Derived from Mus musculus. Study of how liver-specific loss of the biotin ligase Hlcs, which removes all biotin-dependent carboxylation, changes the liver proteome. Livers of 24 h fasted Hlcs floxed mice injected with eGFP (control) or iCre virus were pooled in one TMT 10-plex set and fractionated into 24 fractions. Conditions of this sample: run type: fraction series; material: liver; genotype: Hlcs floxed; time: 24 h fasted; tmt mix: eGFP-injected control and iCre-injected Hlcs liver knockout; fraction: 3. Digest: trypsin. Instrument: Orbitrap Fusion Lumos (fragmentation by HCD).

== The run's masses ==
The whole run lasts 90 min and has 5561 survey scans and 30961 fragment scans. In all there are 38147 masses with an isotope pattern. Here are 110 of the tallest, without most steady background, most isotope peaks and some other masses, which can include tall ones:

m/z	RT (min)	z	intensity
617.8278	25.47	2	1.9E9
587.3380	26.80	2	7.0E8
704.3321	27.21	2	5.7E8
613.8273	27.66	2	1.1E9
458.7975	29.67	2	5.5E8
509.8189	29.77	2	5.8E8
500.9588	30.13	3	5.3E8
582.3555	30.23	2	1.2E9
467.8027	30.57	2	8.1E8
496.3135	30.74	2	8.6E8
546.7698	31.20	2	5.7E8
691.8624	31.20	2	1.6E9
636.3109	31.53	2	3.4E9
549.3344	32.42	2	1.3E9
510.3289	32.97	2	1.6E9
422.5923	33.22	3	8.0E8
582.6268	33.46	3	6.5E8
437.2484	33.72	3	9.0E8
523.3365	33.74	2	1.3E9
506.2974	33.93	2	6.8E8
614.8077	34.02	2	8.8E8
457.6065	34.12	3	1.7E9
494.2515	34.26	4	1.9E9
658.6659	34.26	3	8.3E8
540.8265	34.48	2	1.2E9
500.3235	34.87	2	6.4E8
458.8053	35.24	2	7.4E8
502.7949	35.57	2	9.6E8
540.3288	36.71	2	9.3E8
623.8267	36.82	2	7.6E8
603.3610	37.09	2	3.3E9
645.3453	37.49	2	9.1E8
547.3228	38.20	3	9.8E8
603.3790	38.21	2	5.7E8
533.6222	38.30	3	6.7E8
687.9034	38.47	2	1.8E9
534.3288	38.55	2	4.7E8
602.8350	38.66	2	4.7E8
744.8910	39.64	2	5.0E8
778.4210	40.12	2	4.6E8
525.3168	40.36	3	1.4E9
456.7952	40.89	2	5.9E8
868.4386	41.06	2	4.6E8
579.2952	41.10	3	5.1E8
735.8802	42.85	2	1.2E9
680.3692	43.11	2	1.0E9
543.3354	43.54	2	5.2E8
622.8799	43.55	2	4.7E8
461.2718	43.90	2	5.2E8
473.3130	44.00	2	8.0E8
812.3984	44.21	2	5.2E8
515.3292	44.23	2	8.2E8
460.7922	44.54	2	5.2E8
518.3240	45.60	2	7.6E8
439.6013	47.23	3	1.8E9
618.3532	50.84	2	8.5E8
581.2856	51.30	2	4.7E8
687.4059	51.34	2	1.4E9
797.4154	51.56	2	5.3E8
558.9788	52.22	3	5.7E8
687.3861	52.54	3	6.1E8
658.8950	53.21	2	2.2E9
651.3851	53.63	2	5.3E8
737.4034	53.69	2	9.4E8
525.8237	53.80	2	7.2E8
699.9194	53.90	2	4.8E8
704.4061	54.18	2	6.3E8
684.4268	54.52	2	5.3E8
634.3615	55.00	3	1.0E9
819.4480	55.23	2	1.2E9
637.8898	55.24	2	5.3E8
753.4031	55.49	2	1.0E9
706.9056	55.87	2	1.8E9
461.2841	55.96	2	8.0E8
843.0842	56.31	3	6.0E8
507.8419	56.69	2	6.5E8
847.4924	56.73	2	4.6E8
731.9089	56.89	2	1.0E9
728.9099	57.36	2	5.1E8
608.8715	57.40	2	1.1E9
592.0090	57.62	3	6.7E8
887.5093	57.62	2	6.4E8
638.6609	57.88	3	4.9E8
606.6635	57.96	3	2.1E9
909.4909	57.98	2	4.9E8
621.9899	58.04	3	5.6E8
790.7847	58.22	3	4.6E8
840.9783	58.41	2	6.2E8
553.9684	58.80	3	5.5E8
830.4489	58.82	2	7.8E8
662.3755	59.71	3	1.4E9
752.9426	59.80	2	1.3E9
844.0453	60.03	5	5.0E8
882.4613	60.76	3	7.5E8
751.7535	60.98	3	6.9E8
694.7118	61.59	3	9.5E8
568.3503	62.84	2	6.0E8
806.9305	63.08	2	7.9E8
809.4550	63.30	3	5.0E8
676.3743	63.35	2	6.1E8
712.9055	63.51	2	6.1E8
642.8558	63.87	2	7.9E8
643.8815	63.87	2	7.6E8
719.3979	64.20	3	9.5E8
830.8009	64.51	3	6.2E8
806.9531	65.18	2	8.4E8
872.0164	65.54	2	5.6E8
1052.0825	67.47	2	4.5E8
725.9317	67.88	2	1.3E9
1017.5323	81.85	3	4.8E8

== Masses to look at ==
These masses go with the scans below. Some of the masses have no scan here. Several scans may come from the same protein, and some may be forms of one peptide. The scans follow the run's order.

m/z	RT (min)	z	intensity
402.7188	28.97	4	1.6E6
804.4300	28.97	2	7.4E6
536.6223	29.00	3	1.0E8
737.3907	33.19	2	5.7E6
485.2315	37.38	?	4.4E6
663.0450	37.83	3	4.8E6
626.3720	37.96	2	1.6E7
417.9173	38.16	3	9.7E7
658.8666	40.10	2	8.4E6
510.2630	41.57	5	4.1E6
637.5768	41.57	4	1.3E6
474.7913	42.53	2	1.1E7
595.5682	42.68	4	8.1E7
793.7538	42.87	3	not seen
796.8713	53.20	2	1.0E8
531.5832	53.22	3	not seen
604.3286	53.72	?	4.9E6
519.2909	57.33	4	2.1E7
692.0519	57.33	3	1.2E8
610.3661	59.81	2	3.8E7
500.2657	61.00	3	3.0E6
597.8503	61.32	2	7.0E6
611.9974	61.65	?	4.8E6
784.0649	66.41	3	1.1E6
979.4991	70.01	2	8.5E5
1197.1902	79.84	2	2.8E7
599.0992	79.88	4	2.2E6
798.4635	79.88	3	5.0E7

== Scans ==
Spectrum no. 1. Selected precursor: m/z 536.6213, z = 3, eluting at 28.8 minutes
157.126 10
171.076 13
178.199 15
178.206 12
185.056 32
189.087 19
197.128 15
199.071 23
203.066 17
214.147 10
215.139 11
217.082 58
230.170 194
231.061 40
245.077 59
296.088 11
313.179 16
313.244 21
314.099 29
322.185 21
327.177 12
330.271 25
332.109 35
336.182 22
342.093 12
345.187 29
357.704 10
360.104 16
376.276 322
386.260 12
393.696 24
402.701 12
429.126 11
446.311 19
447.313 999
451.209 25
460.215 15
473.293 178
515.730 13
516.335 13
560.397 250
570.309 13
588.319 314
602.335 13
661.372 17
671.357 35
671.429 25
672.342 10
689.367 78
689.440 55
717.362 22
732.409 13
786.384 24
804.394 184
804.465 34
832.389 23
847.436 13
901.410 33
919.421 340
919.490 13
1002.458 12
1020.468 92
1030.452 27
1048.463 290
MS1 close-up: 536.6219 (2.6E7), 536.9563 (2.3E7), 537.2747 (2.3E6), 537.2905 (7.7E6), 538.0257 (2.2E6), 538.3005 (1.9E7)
Peaks accounted for:
376.276	y1+ +K(tmt)
447.313	y2+ +A
560.397	y3+ +I
689.440	y4+ +E
804.465	y5+ +D
919.490	y6+ +D
473.293	b2+ +K(tmt)D
588.319	b3+ +D
689.367	b4+ +T
345.187	b4++
804.394	b5+ +D
402.701	b5++
919.421	b6+ +D
460.215	b6++
1048.463	b7+ +E
671.429	y4-H2O+
570.309	b3-H2O+
671.357	b4-H2O+
672.342	b4-NH3+
336.182	b4-H2O++
786.384	b5-H2O+
393.696	b5-H2O++
901.410	b6-H2O+
451.209	b6-H2O++
1030.452	b7-H2O+
515.730	b7-H2O++
330.271	a1+
661.372	a4+
1020.468	a7+
189.087	DT-CO internal
199.071	DT-H2O internal
203.066	DD-CO internal
217.082	DT internal
231.061	DD internal
245.077	DE internal
314.099	DDT-H2O internal
332.109	DDT internal
342.093	DDE-H2O internal
360.104	DDE internal
230.170	tag ion
Peptide: K(tmt)DDTDDEIAK(tmt)
Certainty: strong, 90%
Lower-ranked matches: none in contention
From: Calnexin (Canx, P35564)

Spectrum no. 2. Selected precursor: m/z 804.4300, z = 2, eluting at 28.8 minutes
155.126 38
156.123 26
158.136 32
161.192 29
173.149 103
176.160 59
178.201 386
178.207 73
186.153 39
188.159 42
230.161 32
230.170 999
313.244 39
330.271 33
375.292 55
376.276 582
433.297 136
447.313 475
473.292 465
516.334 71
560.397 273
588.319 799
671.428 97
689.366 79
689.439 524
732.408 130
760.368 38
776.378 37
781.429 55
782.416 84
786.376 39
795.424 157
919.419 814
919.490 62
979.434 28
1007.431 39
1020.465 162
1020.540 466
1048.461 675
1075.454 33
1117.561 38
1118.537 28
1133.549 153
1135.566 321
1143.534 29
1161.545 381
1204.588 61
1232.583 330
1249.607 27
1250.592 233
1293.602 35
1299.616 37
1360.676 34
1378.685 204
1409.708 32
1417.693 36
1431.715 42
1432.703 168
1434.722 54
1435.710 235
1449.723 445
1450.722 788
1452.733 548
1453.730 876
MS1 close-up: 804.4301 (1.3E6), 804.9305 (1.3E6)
Same neutral mass as scan 1, in a different charge state and at about the same time. Recurring here: scan 1's b4+, b6+, b7+, y1+, y2+, y3+, y4+ and y6+.
Peaks accounted for:
376.276	y1+ +K(tmt)
447.313	y2+ +A
560.397	y3+ +I
689.439	y4+ +E
919.490	y6+ +DD
1020.540	y7+ +T
1135.566	y8+ +D
1250.592	y9+ +D
473.292	b2+ +K(tmt)D
588.319	b3+ +D
689.366	b4+ +T
919.419	b6+ +DD
1048.461	b7+ +E
1161.545	b8+ +I
1232.583	b9+ +A
671.428	y4-H2O+
1117.561	y8-H2O+
1118.537	y8-NH3+
786.376	b5-H2O+
1143.534	b8-H2O+
330.271	a1+
1020.465	a7+
1133.549	a8+
1204.588	a9+
795.424	precursor-H2O++
230.170	tag ion
Peptide: K(tmt)DDTDDEIAK(tmt)
Certainty: strong, 90%
Lower-ranked matches: (tmt)-KDDTDDEIAK(tmt) (very weak, 5%)
From: Calnexin (Canx, P35564)

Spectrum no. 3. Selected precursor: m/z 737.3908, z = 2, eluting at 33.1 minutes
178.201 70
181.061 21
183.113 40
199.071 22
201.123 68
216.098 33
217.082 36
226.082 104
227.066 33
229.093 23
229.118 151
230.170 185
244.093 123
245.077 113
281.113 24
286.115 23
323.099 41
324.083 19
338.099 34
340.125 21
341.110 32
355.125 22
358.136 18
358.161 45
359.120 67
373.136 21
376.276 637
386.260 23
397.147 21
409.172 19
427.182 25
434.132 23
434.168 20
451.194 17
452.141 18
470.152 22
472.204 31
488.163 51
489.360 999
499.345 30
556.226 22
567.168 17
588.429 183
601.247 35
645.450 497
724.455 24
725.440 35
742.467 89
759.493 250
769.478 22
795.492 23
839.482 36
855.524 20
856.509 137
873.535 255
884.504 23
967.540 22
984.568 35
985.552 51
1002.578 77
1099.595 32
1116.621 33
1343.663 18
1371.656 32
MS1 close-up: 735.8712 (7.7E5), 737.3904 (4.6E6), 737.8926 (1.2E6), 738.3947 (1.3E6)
Peaks accounted for:
376.276	y1+ +K(tmt)
489.360	y2+ +L
588.429	y3+ +V
645.450	y4+ +G
759.493	y5+ +N
873.535	y6+ +N
1002.578	y7+ +E
1116.621	y8+ +N
229.118	b2+ +ID
358.161	b3+ +E
472.204	b4+ +N
601.247	b5+ +E
742.467	y5-NH3+
856.509	y6-NH3+
984.568	y7-H2O+
985.552	y7-NH3+
1099.595	y8-NH3+
1343.663	y10-NH3+
201.123	a2+
216.098	EN-CO internal
217.082	DE-CO internal
226.082	EN-H2O internal
227.066	DE-H2O internal
229.093	NN internal
244.093	EN internal
245.077	DE internal
286.115	NNG internal
340.125	NEN-H2O internal
341.110	DEN-H2O internal
355.125	ENE-H2O internal
358.136	NEN internal
359.120	DEN internal
373.136	ENE internal
488.163	DENE internal
230.170	tag ion
Peptide: IDENENNGVLK(tmt)
Certainty: very strong, 99%
Lower-ranked matches: none in contention
From: DDB1- and CUL4-associated factor 8 (Dcaf8, Q8N7N5)

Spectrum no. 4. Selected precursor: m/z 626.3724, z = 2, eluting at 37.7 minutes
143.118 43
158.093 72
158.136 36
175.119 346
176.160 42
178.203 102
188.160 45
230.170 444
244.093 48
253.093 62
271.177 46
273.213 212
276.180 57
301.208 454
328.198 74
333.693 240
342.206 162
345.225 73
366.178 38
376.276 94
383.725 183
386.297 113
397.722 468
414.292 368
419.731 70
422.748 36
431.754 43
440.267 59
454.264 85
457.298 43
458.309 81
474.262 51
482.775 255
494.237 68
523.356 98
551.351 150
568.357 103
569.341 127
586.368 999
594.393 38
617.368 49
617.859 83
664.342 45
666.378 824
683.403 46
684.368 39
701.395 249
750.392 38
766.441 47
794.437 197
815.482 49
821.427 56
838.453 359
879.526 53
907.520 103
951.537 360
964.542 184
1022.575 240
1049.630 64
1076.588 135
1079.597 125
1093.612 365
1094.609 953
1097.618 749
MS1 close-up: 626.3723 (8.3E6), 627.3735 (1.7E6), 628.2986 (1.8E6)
Peaks accounted for:
175.119	y1+ +R
345.225	y3+ +GL
458.309	y4+ +L
586.368	y5+ +Q
701.395	y6+ +D
838.453	y7+ +H
419.731	y7++
951.537	y8+ +L
301.208	b1+ +(tmt)-A
414.292	b2+ +L
551.351	b3+ +H
666.378	b4+ +D
333.693	b4++
794.437	b5+ +Q
397.722	b5++
907.520	b6+ +L
454.264	b6++
964.542	b7+ +G
482.775	b7++
158.093	y1-NH3+
271.177	y2-NH3+
328.198	y3-NH3+
569.341	y5-NH3+
684.368	y6-NH3+
821.427	y7-NH3+
474.262	b7-NH3++
273.213	a1+
386.297	a2+
523.356	a3+
766.441	a5+
879.526	a6+
617.368	precursor-H2O++
617.859	precursor-NH3++
244.093	DQ internal
253.093	HD internal
366.178	LHD internal
494.237	LHDQ internal
230.170	tag ion
Peptide: (tmt)-ALHDQLGLR
Certainty: very strong, 99%
Lower-ranked matches: none in contention
From: Long-chain fatty acid transport protein 2 (Slc27a2, O35488)

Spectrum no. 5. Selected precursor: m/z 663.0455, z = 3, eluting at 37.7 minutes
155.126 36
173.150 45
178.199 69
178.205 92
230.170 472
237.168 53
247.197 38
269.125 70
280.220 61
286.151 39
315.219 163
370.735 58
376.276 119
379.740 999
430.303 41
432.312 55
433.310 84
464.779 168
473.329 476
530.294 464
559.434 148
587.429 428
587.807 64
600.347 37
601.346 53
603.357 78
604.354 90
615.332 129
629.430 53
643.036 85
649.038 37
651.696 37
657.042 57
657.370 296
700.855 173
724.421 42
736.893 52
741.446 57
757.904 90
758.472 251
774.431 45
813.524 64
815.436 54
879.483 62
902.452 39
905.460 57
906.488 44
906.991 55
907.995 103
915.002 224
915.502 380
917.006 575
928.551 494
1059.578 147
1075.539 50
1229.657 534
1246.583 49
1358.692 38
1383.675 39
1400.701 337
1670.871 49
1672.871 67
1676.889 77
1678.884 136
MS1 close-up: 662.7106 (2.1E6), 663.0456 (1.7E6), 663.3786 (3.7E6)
Peaks accounted for:
376.276	y1+ +K(tmt)
473.329	y2+ +P
237.168	y2++
629.430	y3+ +R
315.219	y3++
758.472	y4+ +E
379.740	y4++
1059.578	y6+ +WD
530.294	y6++
587.807	y7++ +D
1400.701	y9+ +PE
700.855	y9++
587.429	b1+ +(tmt)-K(tmt)
813.524	b3+ +PE
928.551	b4+ +D
464.779	b4++
1229.657	b6+ +WD
615.332	b6++
1358.692	b7+ +E
757.904	b8++ +R
741.446	y4-NH3+
370.735	y4-H2O++
1383.675	y9-NH3+
559.434	a1+
657.042	precursor-H2O+++
657.370	precursor-NH3+++
286.151	ER internal
230.170	tag ion
Peptide: (tmt)-K(tmt)PEDWDERPK(tmt)
Certainty: very strong, 99%
Lower-ranked matches: none in contention
From: Calnexin (Canx, P35564)

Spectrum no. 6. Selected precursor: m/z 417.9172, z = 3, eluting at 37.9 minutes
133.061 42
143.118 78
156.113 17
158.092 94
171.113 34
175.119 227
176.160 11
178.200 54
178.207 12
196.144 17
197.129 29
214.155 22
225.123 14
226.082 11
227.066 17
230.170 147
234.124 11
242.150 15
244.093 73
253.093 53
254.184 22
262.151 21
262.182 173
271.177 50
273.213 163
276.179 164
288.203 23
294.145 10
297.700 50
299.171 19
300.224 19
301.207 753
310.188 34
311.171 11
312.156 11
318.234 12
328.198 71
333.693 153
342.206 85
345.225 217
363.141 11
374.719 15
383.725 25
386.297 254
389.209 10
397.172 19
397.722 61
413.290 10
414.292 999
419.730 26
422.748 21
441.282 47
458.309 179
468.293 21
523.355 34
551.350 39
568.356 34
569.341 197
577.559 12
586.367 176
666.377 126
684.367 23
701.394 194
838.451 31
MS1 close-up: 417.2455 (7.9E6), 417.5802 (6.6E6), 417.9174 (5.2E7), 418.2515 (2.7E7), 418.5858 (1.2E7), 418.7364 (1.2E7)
The same neutral mass as scan 4, in a different charge state and at about the same time. Shared peaks include that scan's b5++, y1+, y3+, y4+, y5+, y6+, y7+ and y7++.
Peaks accounted for:
175.119	y1+ +R
288.203	y2+ +L
345.225	y3+ +G
458.309	y4+ +L
586.367	y5+ +Q
701.394	y6+ +D
838.451	y7+ +H
419.730	y7++
301.207	b1+ +(tmt)-A
414.292	b2+ +L
551.350	b3+ +H
276.179	b3++
666.377	b4+ +D
333.693	b4++
397.722	b5++ +Q
158.092	y1-NH3+
271.177	y2-NH3+
328.198	y3-NH3+
441.282	y4-NH3+
569.341	y5-NH3+
684.367	y6-NH3+
389.209	b5-NH3++
273.213	a1+
386.297	a2+
523.355	a3+
143.118	LG-CO internal
171.113	LG internal
214.155	QL-CO internal
242.150	QL internal
244.093	DQ internal
253.093	HD internal
299.171	QLG internal
230.170	tag ion
Peptide: (tmt)-ALHDQLGLR
Certainty: very strong, 99%
Lower-ranked matches: none in contention
From: Long-chain fatty acid transport protein 2 (Slc27a2, O35488)

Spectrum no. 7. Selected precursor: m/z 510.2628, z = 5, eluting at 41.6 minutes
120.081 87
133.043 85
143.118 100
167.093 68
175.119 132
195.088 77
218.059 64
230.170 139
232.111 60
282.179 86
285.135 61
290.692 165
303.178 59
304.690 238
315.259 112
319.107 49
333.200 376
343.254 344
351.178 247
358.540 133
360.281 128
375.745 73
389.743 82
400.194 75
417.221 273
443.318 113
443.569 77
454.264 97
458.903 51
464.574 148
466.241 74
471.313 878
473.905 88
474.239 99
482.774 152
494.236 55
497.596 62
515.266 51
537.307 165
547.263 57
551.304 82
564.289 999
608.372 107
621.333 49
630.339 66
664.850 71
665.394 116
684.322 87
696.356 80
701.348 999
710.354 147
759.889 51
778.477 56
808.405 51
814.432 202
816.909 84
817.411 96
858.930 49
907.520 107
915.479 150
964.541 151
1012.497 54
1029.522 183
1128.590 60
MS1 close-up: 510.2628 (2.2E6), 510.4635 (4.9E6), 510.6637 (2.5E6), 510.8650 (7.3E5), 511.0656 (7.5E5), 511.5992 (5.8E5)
Peaks accounted for:
175.119	y1+ +R
303.178	y2+ +Q
417.221	y3+ +N
564.289	y4+ +F
701.348	y5+ +H
351.178	y5++
814.432	y6+ +L
915.479	y7+ +T
1029.522	y8+ +N
515.266	y8++
1128.590	y9+ +V
343.254	b1+ +(tmt)-L
471.313	b2+ +Q
608.372	b3+ +H
304.690	b3++
665.394	b4+ +G
333.200	b4++
778.477	b5+ +L
389.743	b5++
907.520	b6+ +E
454.264	b6++
964.541	b7+ +G
482.774	b7++
551.304	b8++ +H
630.339	b10++ +TG
710.354	b11++ +C(cam)
473.905	b11+++
759.889	b12++ +V
816.909	b13++ +N
400.194	y3-NH3+
547.263	y4-NH3+
684.322	y5-NH3+
1012.497	y8-NH3+
621.333	b10-H2O++
315.259	a1+
443.318	a2+
167.093	HG-CO internal
195.088	HG internal
218.059	GC(cam) internal
285.135	HF internal
319.107	TGC(cam) internal
466.241	NTLH internal
120.081	imm F
133.043	imm C(cam)
230.170	tag ion
474.239	b11+++ M+1
817.411	b13++ M+1
Peptide: (tmt)-LQHGLEGHTGC(cam)VNTLHFNQR
Certainty: very strong, 99%
Lower-ranked matches: none in contention
From: DDB1- and CUL4-associated factor 8 (Dcaf8, Q8N7N5)

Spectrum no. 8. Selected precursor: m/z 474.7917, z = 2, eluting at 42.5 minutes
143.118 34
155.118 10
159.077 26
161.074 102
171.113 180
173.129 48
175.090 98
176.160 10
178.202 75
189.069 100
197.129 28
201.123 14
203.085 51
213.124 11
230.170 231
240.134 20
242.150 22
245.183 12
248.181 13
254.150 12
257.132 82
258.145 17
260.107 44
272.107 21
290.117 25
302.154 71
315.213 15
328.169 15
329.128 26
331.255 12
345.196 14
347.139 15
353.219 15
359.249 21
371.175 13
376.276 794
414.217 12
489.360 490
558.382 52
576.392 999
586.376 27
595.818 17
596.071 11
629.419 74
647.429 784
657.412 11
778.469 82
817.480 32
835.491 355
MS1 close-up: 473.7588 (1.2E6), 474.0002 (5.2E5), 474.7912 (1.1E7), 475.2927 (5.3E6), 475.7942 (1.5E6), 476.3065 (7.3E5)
Peaks accounted for:
376.276	y1+ +K(tmt)
489.360	y2+ +L
576.392	y3+ +S
647.429	y4+ +A
778.469	y5+ +M
835.491	y6+ +G
171.113	b2+ +IG
302.154	b3+ +M
359.249	y1-NH3+
558.382	y3-H2O+
629.419	y4-H2O+
315.213	y4-H2O++
817.480	y6-H2O+
143.118	a2+
159.077	AS internal
161.074	GM-CO internal
173.129	SL-CO internal
175.090	MA-CO internal
189.069	GM internal
201.123	SL internal
203.085	MA internal
260.107	GMA internal
272.107	MAS-H2O internal
290.117	MAS internal
347.139	GMAS internal
230.170	tag ion
Peptide: IGMASLK(tmt)
Certainty: very strong, 98%
Lower-ranked matches: none in contention
From: Long-chain fatty acid transport protein 2 (Slc27a2, O35488)

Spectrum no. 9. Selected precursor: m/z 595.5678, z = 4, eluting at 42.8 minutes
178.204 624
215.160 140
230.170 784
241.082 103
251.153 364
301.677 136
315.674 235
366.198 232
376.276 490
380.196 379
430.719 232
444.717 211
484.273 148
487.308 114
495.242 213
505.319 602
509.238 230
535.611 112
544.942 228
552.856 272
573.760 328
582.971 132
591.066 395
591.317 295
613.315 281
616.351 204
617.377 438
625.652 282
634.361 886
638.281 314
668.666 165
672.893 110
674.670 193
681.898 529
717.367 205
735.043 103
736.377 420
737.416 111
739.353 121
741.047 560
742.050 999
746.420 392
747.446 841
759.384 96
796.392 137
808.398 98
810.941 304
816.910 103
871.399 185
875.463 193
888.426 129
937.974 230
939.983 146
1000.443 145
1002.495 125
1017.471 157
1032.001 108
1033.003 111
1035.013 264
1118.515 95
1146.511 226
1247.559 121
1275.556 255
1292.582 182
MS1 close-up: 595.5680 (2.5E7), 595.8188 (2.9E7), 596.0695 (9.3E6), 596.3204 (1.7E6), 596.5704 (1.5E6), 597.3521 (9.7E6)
Peaks accounted for:
376.276	y1+ +K(tmt)
505.319	y2+ +E
634.361	y3+ +E
747.446	y4+ +L
552.856	y5++ +K(tmt)
617.377	y6++ +E
681.898	y7++ +E
746.420	y8++ +E
810.941	y9++ +E
875.463	y10++ +E
939.983	y11++ +E
251.153	b2++ +(tmt)-RD
315.674	b3++ +E
759.384	b4+ +E
380.196	b4++
888.426	b5+ +E
444.717	b5++
1017.471	b6+ +E
509.238	b6++
1146.511	b7+ +E
573.760	b7++
1275.556	b8+ +E
638.281	b8++
816.910	b9++ +K(tmt)
544.942	b9+++
937.974	b11++ +LE
625.652	b11+++
1002.495	b12++ +E
668.666	b12+++
487.308	y2-H2O+
616.351	y3-H2O+
672.893	y7-H2O++
737.416	y8-H2O++
484.273	b2-NH3+
613.315	b3-NH3+
871.399	b5-NH3+
1000.443	b6-NH3+
808.398	b9-NH3++
1118.515	a7+
1247.559	a8+
591.066	precursor-H2O++++
591.317	precursor-NH3++++
230.170	tag ion
Peptide: (tmt)-RDEEEEEEK(tmt)LEEK(tmt)
Certainty: very strong, 99%
Lower-ranked matches: none in contention
From: Calnexin (Canx, P35564)

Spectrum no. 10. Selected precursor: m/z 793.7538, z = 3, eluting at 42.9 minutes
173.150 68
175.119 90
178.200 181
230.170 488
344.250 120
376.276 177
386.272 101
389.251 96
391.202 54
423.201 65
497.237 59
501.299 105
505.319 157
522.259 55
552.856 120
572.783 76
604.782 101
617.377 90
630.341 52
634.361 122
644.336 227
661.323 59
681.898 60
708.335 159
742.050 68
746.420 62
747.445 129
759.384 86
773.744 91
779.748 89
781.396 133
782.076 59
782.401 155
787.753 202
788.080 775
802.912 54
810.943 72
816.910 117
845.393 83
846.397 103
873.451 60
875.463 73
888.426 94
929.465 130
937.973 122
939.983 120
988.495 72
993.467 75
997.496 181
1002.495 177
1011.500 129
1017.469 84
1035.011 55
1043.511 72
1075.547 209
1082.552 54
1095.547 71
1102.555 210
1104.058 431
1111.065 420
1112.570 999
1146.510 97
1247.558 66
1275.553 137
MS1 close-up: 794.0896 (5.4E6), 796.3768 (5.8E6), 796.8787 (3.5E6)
Same neutral mass as scan 9, at another charge and at about the same time. Shared peaks include that scan's y4+, y5++, y6++, y7++, y8++, y9++, y10++ and y11++.
Peaks accounted for:
376.276	y1+ +K(tmt)
505.319	y2+ +E
634.361	y3+ +E
747.445	y4+ +L
552.856	y5++ +K(tmt)
617.377	y6++ +E
681.898	y7++ +E
746.420	y8++ +E
810.943	y9++ +E
875.463	y10++ +E
939.983	y11++ +E
997.496	y12++ +D
386.272	b1+ +(tmt)-R
501.299	b2+ +D
630.341	b3+ +E
759.384	b4+ +E
888.426	b5+ +E
1017.469	b6+ +E
1146.510	b7+ +E
1275.553	b8+ +E
816.910	b9++ +K(tmt)
873.451	b10++ +L
937.973	b11++ +E
1002.495	b12++ +E
988.495	y12-H2O++
929.465	b11-NH3++
1247.558	a8+
787.753	precursor-H2O+++
788.080	precursor-NH3+++
230.170	tag ion
Peptide: (tmt)-RDEEEEEEK(tmt)LEEK(tmt)
Certainty: very strong, 99%
Lower-ranked matches: none in contention
From: Calnexin (Canx, P35564)

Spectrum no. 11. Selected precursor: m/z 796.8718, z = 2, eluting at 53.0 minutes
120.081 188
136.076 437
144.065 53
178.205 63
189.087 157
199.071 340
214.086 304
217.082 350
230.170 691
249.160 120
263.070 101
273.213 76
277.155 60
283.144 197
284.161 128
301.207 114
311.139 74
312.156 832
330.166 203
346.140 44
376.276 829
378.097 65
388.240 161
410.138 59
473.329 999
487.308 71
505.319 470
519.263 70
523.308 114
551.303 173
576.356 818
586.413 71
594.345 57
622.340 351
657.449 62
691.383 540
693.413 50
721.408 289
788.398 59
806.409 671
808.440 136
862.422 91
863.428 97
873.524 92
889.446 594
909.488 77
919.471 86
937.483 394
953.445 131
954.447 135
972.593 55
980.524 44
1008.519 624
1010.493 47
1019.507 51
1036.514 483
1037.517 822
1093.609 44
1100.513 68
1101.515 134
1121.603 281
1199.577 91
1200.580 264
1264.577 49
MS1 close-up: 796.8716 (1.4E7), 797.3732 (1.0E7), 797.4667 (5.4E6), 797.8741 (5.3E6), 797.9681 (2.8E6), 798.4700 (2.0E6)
Peaks accounted for:
376.276	y1+ +K(tmt)
505.319	y2+ +E
576.356	y3+ +A
691.383	y4+ +D
806.409	y5+ +D
953.445	y6+ +M(ox)
1100.513	y7+ +F
217.082	b2+ +DT
330.166	b3+ +L
487.308	y2-H2O+
788.398	y5-H2O+
889.446	y6-CH4SO+
1036.514	y7-CH4SO+
1199.577	y8-CH4SO+
199.071	b2-H2O+
312.156	b3-H2O+
189.087	a2+
249.160	LY-CO internal
263.070	M(ox)D internal
277.155	LY internal
283.144	YF-CO internal
311.139	YF internal
378.097	M(ox)DD internal
410.138	FM(ox)D internal
120.081	imm F
136.076	imm Y
230.170	tag ion
954.447	y6+ M+1
Peptide: DTLYFM(ox)DDAEK(tmt)
Certainty: very strong, 99%
Lower-ranked matches: none in contention
From: Long-chain fatty acid transport protein 2 (Slc27a2, O35488)

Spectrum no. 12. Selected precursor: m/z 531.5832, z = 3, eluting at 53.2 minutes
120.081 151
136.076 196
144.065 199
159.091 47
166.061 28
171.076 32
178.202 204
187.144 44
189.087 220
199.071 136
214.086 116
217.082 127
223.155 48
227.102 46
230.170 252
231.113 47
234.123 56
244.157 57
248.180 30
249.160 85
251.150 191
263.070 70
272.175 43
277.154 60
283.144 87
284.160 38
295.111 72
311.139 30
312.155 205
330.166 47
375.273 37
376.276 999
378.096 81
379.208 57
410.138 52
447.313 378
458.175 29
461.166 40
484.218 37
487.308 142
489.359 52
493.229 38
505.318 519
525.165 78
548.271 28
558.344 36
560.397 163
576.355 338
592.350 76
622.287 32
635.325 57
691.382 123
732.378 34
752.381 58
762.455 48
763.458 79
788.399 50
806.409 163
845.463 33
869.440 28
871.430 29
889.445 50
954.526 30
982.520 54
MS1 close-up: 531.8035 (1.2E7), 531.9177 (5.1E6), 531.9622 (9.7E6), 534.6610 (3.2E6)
The same neutral mass as scan 11, at another charge and at about the same time. The peaks in common include that scan's b2+, b3+, y1+, y2+, y3+, y4+ and y5+.
Peaks accounted for:
376.276	y1+ +K(tmt)
505.318	y2+ +E
576.355	y3+ +A
691.382	y4+ +D
806.409	y5+ +D
217.082	b2+ +DT
330.166	b3+ +L
493.229	b4+ +Y
487.308	y2-H2O+
244.157	y2-H2O++
558.344	y3-H2O+
788.399	y5-H2O+
889.445	y6-CH4SO+
199.071	b2-H2O+
312.155	b3-H2O+
622.287	b5-H2O+
189.087	a2+
249.160	LY-CO internal
263.070	M(ox)D internal
277.154	LY internal
283.144	YF-CO internal
295.111	FM(ox) internal
311.139	YF internal
378.096	M(ox)DD internal
410.138	FM(ox)D internal
458.175	YFM(ox) internal
525.165	FM(ox)DD internal
120.081	imm F
136.076	imm Y
230.170	tag ion
Peptide: DTLYFM(ox)DDAEK(tmt)
Certainty: very strong, 99%
Lower-ranked matches: none in contention
From: Long-chain fatty acid transport protein 2 (Slc27a2, O35488)

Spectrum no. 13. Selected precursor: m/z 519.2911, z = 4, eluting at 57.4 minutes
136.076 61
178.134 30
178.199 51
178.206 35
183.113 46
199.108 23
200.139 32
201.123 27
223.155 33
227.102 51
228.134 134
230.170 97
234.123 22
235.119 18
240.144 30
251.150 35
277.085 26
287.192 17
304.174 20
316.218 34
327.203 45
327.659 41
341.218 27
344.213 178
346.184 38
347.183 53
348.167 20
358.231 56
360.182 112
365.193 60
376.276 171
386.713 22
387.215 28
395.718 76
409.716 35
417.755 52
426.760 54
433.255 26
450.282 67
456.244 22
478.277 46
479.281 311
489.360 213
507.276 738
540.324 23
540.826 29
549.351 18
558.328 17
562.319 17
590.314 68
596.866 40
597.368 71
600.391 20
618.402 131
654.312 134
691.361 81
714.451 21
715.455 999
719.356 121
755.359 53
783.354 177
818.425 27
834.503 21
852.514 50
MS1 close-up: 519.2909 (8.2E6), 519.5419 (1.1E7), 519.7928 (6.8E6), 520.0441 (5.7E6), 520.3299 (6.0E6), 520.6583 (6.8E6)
Peaks accounted for:
376.276	y1+ +K(tmt)
489.360	y2+ +I
618.402	y3+ +E
715.455	y4+ +P
358.231	y4++
852.514	y5+ +H
426.760	y5++
540.324	y7++ +NL
596.866	y8++ +I
287.192	b1+ +(tmt)-G
344.213	b2+ +G
507.276	b3+ +Y
654.312	b4+ +M(ox)
783.354	b5+ +E
600.391	y3-H2O+
834.503	y5-H2O+
417.755	y5-H2O++
590.314	b4-CH4SO+
719.356	b5-CH4SO+
818.425	b6-CH4SO+
316.218	a2+
479.281	a3+
755.359	a5+
199.108	PE-CO internal
200.139	IN-CO internal
223.155	LH-CO internal
227.102	PE internal
228.134	IN internal
235.119	HP internal
251.150	LH internal
277.085	M(ox)E internal
327.203	VIN internal
341.218	INL internal
365.193	NLH internal
456.244	EVIN internal
478.277	INLH internal
136.076	imm Y
230.170	tag ion
540.826	y7++ M+1
Peptide: (tmt)-GGYM(ox)EVINLHPEIK(tmt)
Certainty: very strong, 99%
Lower-ranked matches: none in contention
From: Alanine aminotransferase 2 (Gpt2, Q8BGT5)

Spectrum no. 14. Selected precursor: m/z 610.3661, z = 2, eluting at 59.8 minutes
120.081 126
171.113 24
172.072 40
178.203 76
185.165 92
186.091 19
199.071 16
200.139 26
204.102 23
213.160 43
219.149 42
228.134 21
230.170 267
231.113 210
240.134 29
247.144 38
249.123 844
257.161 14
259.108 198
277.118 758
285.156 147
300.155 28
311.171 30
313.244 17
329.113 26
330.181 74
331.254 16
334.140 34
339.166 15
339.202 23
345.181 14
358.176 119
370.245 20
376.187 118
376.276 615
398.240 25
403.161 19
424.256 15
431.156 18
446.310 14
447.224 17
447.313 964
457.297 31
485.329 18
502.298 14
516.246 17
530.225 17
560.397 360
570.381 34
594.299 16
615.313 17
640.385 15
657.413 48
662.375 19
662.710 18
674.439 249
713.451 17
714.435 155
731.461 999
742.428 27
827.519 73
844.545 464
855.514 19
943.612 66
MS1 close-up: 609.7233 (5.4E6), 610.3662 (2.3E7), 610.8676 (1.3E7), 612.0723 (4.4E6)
Peaks accounted for:
376.276	y1+ +K(tmt)
447.313	y2+ +A
560.397	y3+ +L
674.439	y4+ +N
731.461	y5+ +G
844.545	y6+ +L
943.612	y7+ +V
277.118	b2+ +EF
376.187	b3+ +V
657.413	y4-NH3+
714.435	y5-NH3+
827.519	y6-NH3+
259.108	b2-H2O+
358.176	b3-H2O+
249.123	a2+
171.113	LG internal
172.072	GN internal
185.165	VL-CO internal
200.139	NL-CO internal
213.160	VL internal
219.149	FV-CO internal
228.134	NL internal
247.144	FV internal
285.156	LGN internal
398.240	LGNL internal
120.081	imm F
230.170	tag ion
Peptide: EFVLGNLAK(tmt)
Certainty: very strong, 99%
Lower-ranked matches: none in contention
From: Alanine aminotransferase 2 (Gpt2, Q8BGT5)

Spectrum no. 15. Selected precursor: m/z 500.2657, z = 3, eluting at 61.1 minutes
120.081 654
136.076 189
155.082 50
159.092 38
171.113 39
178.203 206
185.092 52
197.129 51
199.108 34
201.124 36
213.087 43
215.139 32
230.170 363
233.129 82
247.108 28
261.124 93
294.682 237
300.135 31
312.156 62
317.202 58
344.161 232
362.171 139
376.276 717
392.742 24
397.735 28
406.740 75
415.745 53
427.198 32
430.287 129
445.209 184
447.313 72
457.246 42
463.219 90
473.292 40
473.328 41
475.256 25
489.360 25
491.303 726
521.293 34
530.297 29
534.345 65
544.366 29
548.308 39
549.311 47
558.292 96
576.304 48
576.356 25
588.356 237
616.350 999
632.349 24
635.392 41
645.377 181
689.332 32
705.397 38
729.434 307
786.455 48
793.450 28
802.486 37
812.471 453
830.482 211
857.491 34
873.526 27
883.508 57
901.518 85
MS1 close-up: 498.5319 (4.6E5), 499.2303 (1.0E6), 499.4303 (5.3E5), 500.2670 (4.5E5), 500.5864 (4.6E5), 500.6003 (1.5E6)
Peaks accounted for:
376.276	y1+ +K(tmt)
491.303	y2+ +D
588.356	y3+ +P
294.682	y3++
645.377	y4+ +G
199.108	b2+ +TP
362.171	b3+ +Y
463.219	b4+ +T
576.304	b5+ +I
473.292	y2-H2O+
344.161	b3-H2O+
445.209	b4-H2O+
558.292	b5-H2O+
689.332	b6-H2O+
171.113	a2+
548.308	a5+
155.082	GP internal
185.092	PD-CO internal
197.129	TI-H2O internal
213.087	PD internal
215.139	TI internal
233.129	PY-CO internal
261.124	PY internal
475.256	PYTI internal
120.081	imm F
136.076	imm Y
230.170	tag ion
Peptide: TPYTIMFGPDK(tmt)
Certainty: very strong, 99%
Lower-ranked matches: none in contention
From: Calnexin (Canx, P35564)

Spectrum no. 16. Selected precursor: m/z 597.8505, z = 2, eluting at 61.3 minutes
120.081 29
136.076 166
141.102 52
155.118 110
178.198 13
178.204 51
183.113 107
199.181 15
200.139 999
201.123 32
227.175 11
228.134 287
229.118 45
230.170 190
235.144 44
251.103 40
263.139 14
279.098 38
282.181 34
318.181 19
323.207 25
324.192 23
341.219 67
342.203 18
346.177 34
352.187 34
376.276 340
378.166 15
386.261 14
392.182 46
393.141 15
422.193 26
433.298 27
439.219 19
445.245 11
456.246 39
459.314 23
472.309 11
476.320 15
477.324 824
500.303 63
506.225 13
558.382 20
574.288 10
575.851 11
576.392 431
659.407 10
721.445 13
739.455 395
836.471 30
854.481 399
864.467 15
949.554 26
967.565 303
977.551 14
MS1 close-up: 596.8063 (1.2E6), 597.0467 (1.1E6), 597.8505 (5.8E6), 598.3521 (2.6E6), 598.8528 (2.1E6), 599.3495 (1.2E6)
Peaks accounted for:
376.276	y1+ +K(tmt)
477.324	y2+ +T
576.392	y3+ +V
739.455	y4+ +Y
854.481	y5+ +D
967.565	y6+ +L
228.134	b2+ +NI
341.219	b3+ +L
456.246	b4+ +D
459.314	y2-H2O+
558.382	y3-H2O+
721.445	y4-H2O+
836.471	y5-H2O+
949.554	y6-H2O+
323.207	b3-H2O+
324.192	b3-NH3+
439.219	b4-NH3+
200.139	a2+
183.113	VT-H2O internal
199.181	IL-CO internal
201.123	VT internal
227.175	IL internal
229.118	LD internal
235.144	YV-CO internal
251.103	DY-CO internal
263.139	YV internal
279.098	DY internal
342.203	ILD internal
378.166	DYV internal
392.182	LDY internal
136.076	imm Y
230.170	tag ion
Peptide: NILDYVTK(tmt)
Certainty: very strong, 99%
Lower-ranked matches: none in contention
From: Protein mono-ADP-ribosyltransferase PARP9 (Parp9, Q8CAS9)

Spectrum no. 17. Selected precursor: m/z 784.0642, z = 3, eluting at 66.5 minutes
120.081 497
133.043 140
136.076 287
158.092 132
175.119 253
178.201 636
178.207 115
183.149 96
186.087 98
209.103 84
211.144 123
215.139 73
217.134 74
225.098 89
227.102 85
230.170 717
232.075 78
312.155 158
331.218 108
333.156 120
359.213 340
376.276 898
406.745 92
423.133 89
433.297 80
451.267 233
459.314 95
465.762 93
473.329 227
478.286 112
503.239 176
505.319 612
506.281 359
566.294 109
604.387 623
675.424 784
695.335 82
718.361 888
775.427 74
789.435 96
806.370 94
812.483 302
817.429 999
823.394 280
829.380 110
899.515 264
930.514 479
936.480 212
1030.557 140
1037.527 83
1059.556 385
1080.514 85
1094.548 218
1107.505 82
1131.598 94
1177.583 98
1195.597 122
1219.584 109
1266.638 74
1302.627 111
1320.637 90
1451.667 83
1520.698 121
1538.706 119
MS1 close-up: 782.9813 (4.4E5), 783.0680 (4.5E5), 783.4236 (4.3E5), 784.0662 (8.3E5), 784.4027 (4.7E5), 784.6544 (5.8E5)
Peaks accounted for:
376.276	y1+ +K(tmt)
505.319	y2+ +E
604.387	y3+ +V
675.424	y4+ +A
812.483	y5+ +H
406.745	y5++
899.515	y6+ +S
1030.557	y7+ +M
1131.598	y8+ +T
359.213	b1+ +(tmt)-E
506.281	b2+ +F
718.361	b4+ +PD
817.429	b5+ +V
930.514	b6+ +L
1059.556	b7+ +E
1219.584	b8+ +C(cam)
1320.637	b9+ +T
1451.667	b10+ +M
1538.706	b11+ +S
1302.627	b9-H2O+
1520.698	b11-H2O+
829.380	b12-H2O++
331.218	a1+
478.286	a2+
789.435	a5+
209.103	HA internal
225.098	SH internal
312.155	PDV internal
120.081	imm F
133.043	imm C(cam)
230.170	tag ion
Peptide: (tmt)-EFPDVLEC(cam)TMSHAVEK(tmt)
Certainty: very strong, 99%
Lower-ranked matches: none in contention
From: Glutamate--cysteine ligase regulatory subunit (Gclm, O09172)

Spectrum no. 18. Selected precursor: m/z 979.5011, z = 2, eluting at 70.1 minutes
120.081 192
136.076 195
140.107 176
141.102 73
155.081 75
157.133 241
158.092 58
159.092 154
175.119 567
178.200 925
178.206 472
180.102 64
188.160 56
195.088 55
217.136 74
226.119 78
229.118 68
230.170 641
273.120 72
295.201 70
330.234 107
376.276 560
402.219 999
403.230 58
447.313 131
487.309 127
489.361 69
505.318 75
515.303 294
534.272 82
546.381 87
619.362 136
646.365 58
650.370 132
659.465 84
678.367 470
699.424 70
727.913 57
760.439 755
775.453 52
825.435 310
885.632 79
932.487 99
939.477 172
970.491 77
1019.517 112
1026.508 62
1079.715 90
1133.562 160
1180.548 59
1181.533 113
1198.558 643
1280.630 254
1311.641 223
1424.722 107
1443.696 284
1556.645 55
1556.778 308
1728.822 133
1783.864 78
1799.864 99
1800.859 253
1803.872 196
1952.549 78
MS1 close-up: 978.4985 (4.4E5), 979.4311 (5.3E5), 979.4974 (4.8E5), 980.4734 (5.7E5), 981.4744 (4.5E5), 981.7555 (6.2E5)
Peaks accounted for:
175.119	y1+ +R
403.230	y3+ +ID
534.272	y4+ +M
760.439	y6+ +LL
932.487	y8+ +GD
1019.517	y9+ +S
1133.562	y10+ +N
1280.630	y11+ +F
1443.696	y12+ +Y
1556.778	y13+ +I
402.219	b2+ +(tmt)-GD
515.303	b3+ +I
678.367	b4+ +Y
825.435	b5+ +F
939.477	b6+ +N
1026.508	b7+ +S
1198.558	b9+ +GD
1311.641	b10+ +L
1424.722	b11+ +L
1783.864	b14+ +MID
158.092	y1-NH3+
273.120	y2-NH3+
1180.548	b9-H2O+
1181.533	b9-NH3+
487.309	a3+
650.370	a4+
970.491	precursor-H2O++
229.118	DI internal
120.081	imm F
136.076	imm Y
230.170	tag ion
Peptide: (tmt)-GDIYFNSGDLLMIDR
Certainty: very strong, 99%
Lower-ranked matches: none in contention
From: Long-chain fatty acid transport protein 2 (Slc27a2, O35488)

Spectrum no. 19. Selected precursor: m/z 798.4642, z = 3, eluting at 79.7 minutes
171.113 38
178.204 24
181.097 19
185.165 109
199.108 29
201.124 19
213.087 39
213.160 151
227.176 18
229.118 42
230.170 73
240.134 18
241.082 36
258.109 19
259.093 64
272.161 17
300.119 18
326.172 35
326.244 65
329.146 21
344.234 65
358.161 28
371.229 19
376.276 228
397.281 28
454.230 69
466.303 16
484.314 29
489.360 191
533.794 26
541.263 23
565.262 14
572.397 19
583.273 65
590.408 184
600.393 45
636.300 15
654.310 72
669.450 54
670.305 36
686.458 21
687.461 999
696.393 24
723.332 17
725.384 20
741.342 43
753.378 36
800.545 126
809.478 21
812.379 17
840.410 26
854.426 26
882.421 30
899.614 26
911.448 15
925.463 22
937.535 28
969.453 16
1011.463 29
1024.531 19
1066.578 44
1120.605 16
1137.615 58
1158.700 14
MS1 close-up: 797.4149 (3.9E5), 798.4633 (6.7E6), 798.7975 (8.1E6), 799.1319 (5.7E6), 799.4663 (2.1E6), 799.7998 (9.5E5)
Peaks accounted for:
376.276	y1+ +K(tmt)
489.360	y2+ +L
590.408	y3+ +T
687.461	y4+ +P
344.234	y4++
800.545	y5+ +L
899.614	y6+ +V
213.160	b2+ +VL
326.244	b3+ +L
397.281	b4+ +A
484.314	b5+ +S
696.393	b7+ +PD
809.478	b8+ +L
937.535	b9+ +Q
1066.578	b10+ +E
1137.615	b11+ +A
572.397	y3-H2O+
669.450	y4-H2O+
466.303	b5-H2O+
185.165	a2+
171.113	AV internal
181.097	PT-H2O internal
199.108	PT internal
201.124	DL-CO internal
213.087	PD internal
227.176	LL internal
229.118	DL internal
241.082	EE-H2O internal
258.109	QE internal
259.093	EE internal
272.161	LAS internal
300.119	SPD internal
326.172	PDL internal
329.146	QEA internal
358.161	VEE internal
454.230	PDLQ internal
583.273	PDLQE internal
654.310	PDLQEA internal
230.170	tag ion
Peptide: VLLASPDLQEAVEEVLPTLK(tmt)
Certainty: very strong, 99%
Lower-ranked matches: none in contention
From: Long-chain fatty acid transport protein 2 (Slc27a2, O35488)

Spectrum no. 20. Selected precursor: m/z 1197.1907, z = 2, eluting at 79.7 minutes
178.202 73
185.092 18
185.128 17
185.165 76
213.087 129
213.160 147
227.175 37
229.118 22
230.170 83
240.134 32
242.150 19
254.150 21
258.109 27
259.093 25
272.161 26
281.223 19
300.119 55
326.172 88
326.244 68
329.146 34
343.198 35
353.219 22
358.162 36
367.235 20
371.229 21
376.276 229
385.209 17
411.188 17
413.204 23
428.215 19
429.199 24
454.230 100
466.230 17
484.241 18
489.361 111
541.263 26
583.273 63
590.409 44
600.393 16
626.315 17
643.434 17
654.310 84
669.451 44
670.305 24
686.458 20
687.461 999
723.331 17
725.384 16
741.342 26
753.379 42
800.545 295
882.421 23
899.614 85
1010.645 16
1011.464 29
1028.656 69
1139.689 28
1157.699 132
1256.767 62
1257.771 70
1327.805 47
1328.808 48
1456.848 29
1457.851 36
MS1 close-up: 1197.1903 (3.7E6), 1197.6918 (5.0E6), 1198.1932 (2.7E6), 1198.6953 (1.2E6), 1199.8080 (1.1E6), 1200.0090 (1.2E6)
The same neutral mass as scan 19, at another charge and at about the same time. The peaks in common include that scan's b2+, b3+, y1+, y2+, y3+, y4+, y5+ and y6+.
Peaks accounted for:
376.276	y1+ +K(tmt)
489.361	y2+ +L
590.409	y3+ +T
687.461	y4+ +P
800.545	y5+ +L
899.614	y6+ +V
1028.656	y7+ +E
1157.699	y8+ +E
1256.767	y9+ +V
1327.805	y10+ +A
1456.848	y11+ +E
213.160	b2+ +VL
326.244	b3+ +L
669.451	y4-H2O+
1010.645	y7-H2O+
1139.689	y8-H2O+
185.165	a2+
185.092	SP internal
185.128	LA internal
213.087	PD internal
227.175	LL internal
229.118	DL internal
242.150	LQ internal
254.150	LAS-H2O internal
258.109	QE internal
259.093	EE internal
272.161	LAS internal
300.119	SPD internal
326.172	PDL internal
329.146	QEA internal
358.162	VEE internal
413.204	SPDL internal
428.215	QEAV internal
429.199	EAVE internal
454.230	PDLQ internal
583.273	PDLQE internal
654.310	PDLQEA internal
230.170	tag ion
1257.771	y9+ M+1
1328.808	y10+ M+1
1457.851	y11+ M+1
Peptide: VLLASPDLQEAVEEVLPTLK(tmt)
Certainty: very strong, 99%
Lower-ranked matches: none in contention
From: Long-chain fatty acid transport protein 2 (Slc27a2, O35488)

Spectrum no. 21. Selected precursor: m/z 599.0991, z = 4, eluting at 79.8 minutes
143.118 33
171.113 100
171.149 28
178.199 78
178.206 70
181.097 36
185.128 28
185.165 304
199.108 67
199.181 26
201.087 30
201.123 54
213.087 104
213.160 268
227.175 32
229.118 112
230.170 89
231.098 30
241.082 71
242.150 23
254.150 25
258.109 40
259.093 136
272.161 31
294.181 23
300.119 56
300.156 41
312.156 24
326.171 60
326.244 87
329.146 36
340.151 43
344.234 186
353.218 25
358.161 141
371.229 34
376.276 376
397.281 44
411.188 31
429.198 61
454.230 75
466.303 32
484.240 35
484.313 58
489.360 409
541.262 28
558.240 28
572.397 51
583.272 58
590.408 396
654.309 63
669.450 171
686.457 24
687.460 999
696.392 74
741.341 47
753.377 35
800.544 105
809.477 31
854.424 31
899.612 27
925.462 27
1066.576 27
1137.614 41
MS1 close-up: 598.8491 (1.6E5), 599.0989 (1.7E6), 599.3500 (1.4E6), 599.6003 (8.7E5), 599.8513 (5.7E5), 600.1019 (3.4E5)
Same neutral mass as scan 20, in a different charge state and at about the same time. Recurring here: that scan's b2+, b3+, y1+, y2+, y3+, y4+, y5+ and y6+.
Peaks accounted for:
376.276	y1+ +K(tmt)
489.360	y2+ +L
590.408	y3+ +T
687.460	y4+ +P
344.234	y4++
800.544	y5+ +L
899.612	y6+ +V
213.160	b2+ +VL
326.244	b3+ +L
397.281	b4+ +A
484.313	b5+ +S
696.392	b7+ +PD
809.477	b8+ +L
1066.576	b10+ +QE
1137.614	b11+ +A
572.397	y3-H2O+
669.450	y4-H2O+
466.303	b5-H2O+
185.165	a2+
143.118	AV-CO internal
171.113	AV internal
181.097	PT-H2O internal
185.128	LA internal
199.108	PT internal
199.181	LL-CO internal
201.087	EA internal
201.123	DL-CO internal
213.087	PD internal
227.175	LL internal
229.118	DL internal
231.098	EE-CO internal
241.082	EE-H2O internal
242.150	LQ internal
254.150	LAS-H2O internal
258.109	QE internal
259.093	EE internal
272.161	LAS internal
300.119	SPD internal
300.156	EAV internal
326.171	PDL internal
329.146	QEA internal
340.151	VEE-H2O internal
358.161	VEE internal
429.198	EAVE internal
454.230	PDLQ internal
583.272	PDLQE internal
654.309	PDLQEA internal
230.170	tag ion
Peptide: VLLASPDLQEAVEEVLPTLK(tmt)
Certainty: very strong, 99%
Lower-ranked matches: none in contention
From: Long-chain fatty acid transport protein 2 (Slc27a2, O35488)

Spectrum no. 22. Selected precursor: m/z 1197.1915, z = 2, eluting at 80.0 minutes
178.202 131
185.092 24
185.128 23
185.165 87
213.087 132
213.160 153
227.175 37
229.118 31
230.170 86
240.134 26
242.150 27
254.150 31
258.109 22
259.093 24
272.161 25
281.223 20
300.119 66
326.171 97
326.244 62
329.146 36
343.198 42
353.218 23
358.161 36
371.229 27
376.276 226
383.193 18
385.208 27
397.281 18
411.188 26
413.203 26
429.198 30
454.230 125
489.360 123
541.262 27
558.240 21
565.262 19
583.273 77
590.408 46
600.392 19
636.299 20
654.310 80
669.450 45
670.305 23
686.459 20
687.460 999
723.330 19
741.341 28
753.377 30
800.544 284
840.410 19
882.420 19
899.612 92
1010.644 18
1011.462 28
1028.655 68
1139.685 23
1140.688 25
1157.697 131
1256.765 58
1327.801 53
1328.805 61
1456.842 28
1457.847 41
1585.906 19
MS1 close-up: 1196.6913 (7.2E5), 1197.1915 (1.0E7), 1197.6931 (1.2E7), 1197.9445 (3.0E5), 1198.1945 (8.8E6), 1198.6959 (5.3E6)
Same neutral mass as scan 21, at another charge and at about the same time. Shared peaks include scan 21's b3+, b4+, y1+, y2+, y3+, y4+, y5+ and y6+.
Peaks accounted for:
376.276	y1+ +K(tmt)
489.360	y2+ +L
590.408	y3+ +T
687.460	y4+ +P
800.544	y5+ +L
899.612	y6+ +V
1028.655	y7+ +E
1157.697	y8+ +E
1256.765	y9+ +V
1327.801	y10+ +A
1456.842	y11+ +E
213.160	b2+ +VL
326.244	b3+ +L
397.281	b4+ +A
669.450	y4-H2O+
1010.644	y7-H2O+
1139.685	y8-H2O+
185.165	a2+
185.092	SP internal
185.128	LA internal
213.087	PD internal
227.175	LL internal
229.118	DL internal
242.150	LQ internal
254.150	LAS-H2O internal
258.109	QE internal
259.093	EE internal
272.161	LAS internal
300.119	SPD internal
326.171	PDL internal
329.146	QEA internal
358.161	VEE internal
413.203	SPDL internal
429.198	EAVE internal
454.230	PDLQ internal
583.273	PDLQE internal
654.310	PDLQEA internal
230.170	tag ion
1140.688	y8-H2O+ M+1
1328.805	y10+ M+1
1457.847	y11+ M+1
Peptide: VLLASPDLQEAVEEVLPTLK(tmt)
Certainty: very strong, 99%
Lower-ranked matches: none in contention
From: Long-chain fatty acid transport protein 2 (Slc27a2, O35488)

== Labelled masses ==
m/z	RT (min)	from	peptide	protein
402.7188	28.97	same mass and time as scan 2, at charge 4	K(tmt)DDTDDEIAK(tmt) (site uncertain)	Canx
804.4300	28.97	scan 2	K(tmt)DDTDDEIAK(tmt) (site uncertain)	Canx
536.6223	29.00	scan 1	K(tmt)DDTDDEIAK(tmt)	Canx
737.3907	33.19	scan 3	IDENENNGVLK(tmt)	Dcaf8
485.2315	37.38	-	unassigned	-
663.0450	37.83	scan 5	(tmt)-K(tmt)PEDWDERPK(tmt)	Canx
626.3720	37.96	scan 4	(tmt)-ALHDQLGLR	Slc27a2
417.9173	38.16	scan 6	(tmt)-ALHDQLGLR	Slc27a2
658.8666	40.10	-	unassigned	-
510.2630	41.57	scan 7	(tmt)-LQHGLEGHTGC(cam)VNTLHFNQR	Dcaf8
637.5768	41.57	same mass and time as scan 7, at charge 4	(tmt)-LQHGLEGHTGC(cam)VNTLHFNQR	Dcaf8
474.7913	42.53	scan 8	IGMASLK(tmt)	Slc27a2
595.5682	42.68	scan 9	(tmt)-RDEEEEEEK(tmt)LEEK(tmt)	Canx
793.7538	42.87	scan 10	(tmt)-RDEEEEEEK(tmt)LEEK(tmt)	Canx
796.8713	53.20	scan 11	DTLYFM(ox)DDAEK(tmt)	Slc27a2
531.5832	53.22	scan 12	DTLYFM(ox)DDAEK(tmt)	Slc27a2
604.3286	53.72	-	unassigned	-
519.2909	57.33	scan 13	(tmt)-GGYM(ox)EVINLHPEIK(tmt)	Gpt2
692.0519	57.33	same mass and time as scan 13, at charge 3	(tmt)-GGYM(ox)EVINLHPEIK(tmt)	Gpt2
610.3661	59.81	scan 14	EFVLGNLAK(tmt)	Gpt2
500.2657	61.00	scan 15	TPYTIMFGPDK(tmt)	Canx
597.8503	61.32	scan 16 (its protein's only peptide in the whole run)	NILDYVTK(tmt)	Parp9 (rests on one peptide)
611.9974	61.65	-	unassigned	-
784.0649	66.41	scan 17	(tmt)-EFPDVLEC(cam)TMSHAVEK(tmt)	Gclm
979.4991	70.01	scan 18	(tmt)-GDIYFNSGDLLMIDR	Slc27a2
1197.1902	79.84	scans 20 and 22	VLLASPDLQEAVEEVLPTLK(tmt)	Slc27a2
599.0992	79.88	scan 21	VLLASPDLQEAVEEVLPTLK(tmt)	Slc27a2
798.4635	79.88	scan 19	VLLASPDLQEAVEEVLPTLK(tmt)	Slc27a2

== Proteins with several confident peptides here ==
- Scans 1, 2, 5, 9, 10 and 15: 4 peptides of Calnexin (Canx, P35564). These scans cover residues 91-100, 184-194, 284-293 and 538-550 of its 591 residues.
- Scans 3 and 7: 2 peptides of DDB1- and CUL4-associated factor 8 (Dcaf8, Q8N7N5). These scans cover residues 179-198 and 358-368 of its 591 residues.
- Scans 4, 6, 8, 11, 12, 18, 19, 20, 21 and 22: 5 peptides of Long-chain fatty acid transport protein 2 (Slc27a2, O35488). These scans cover residues 94-102, 154-173, 457-471, 524-530 and 590-600 of its 620 residues.
- Scans 13 and 14: 2 peptides of Alanine aminotransferase 2 (Gpt2, Q8BGT5). These scans cover residues 350-363 and 406-414 of its 522 residues.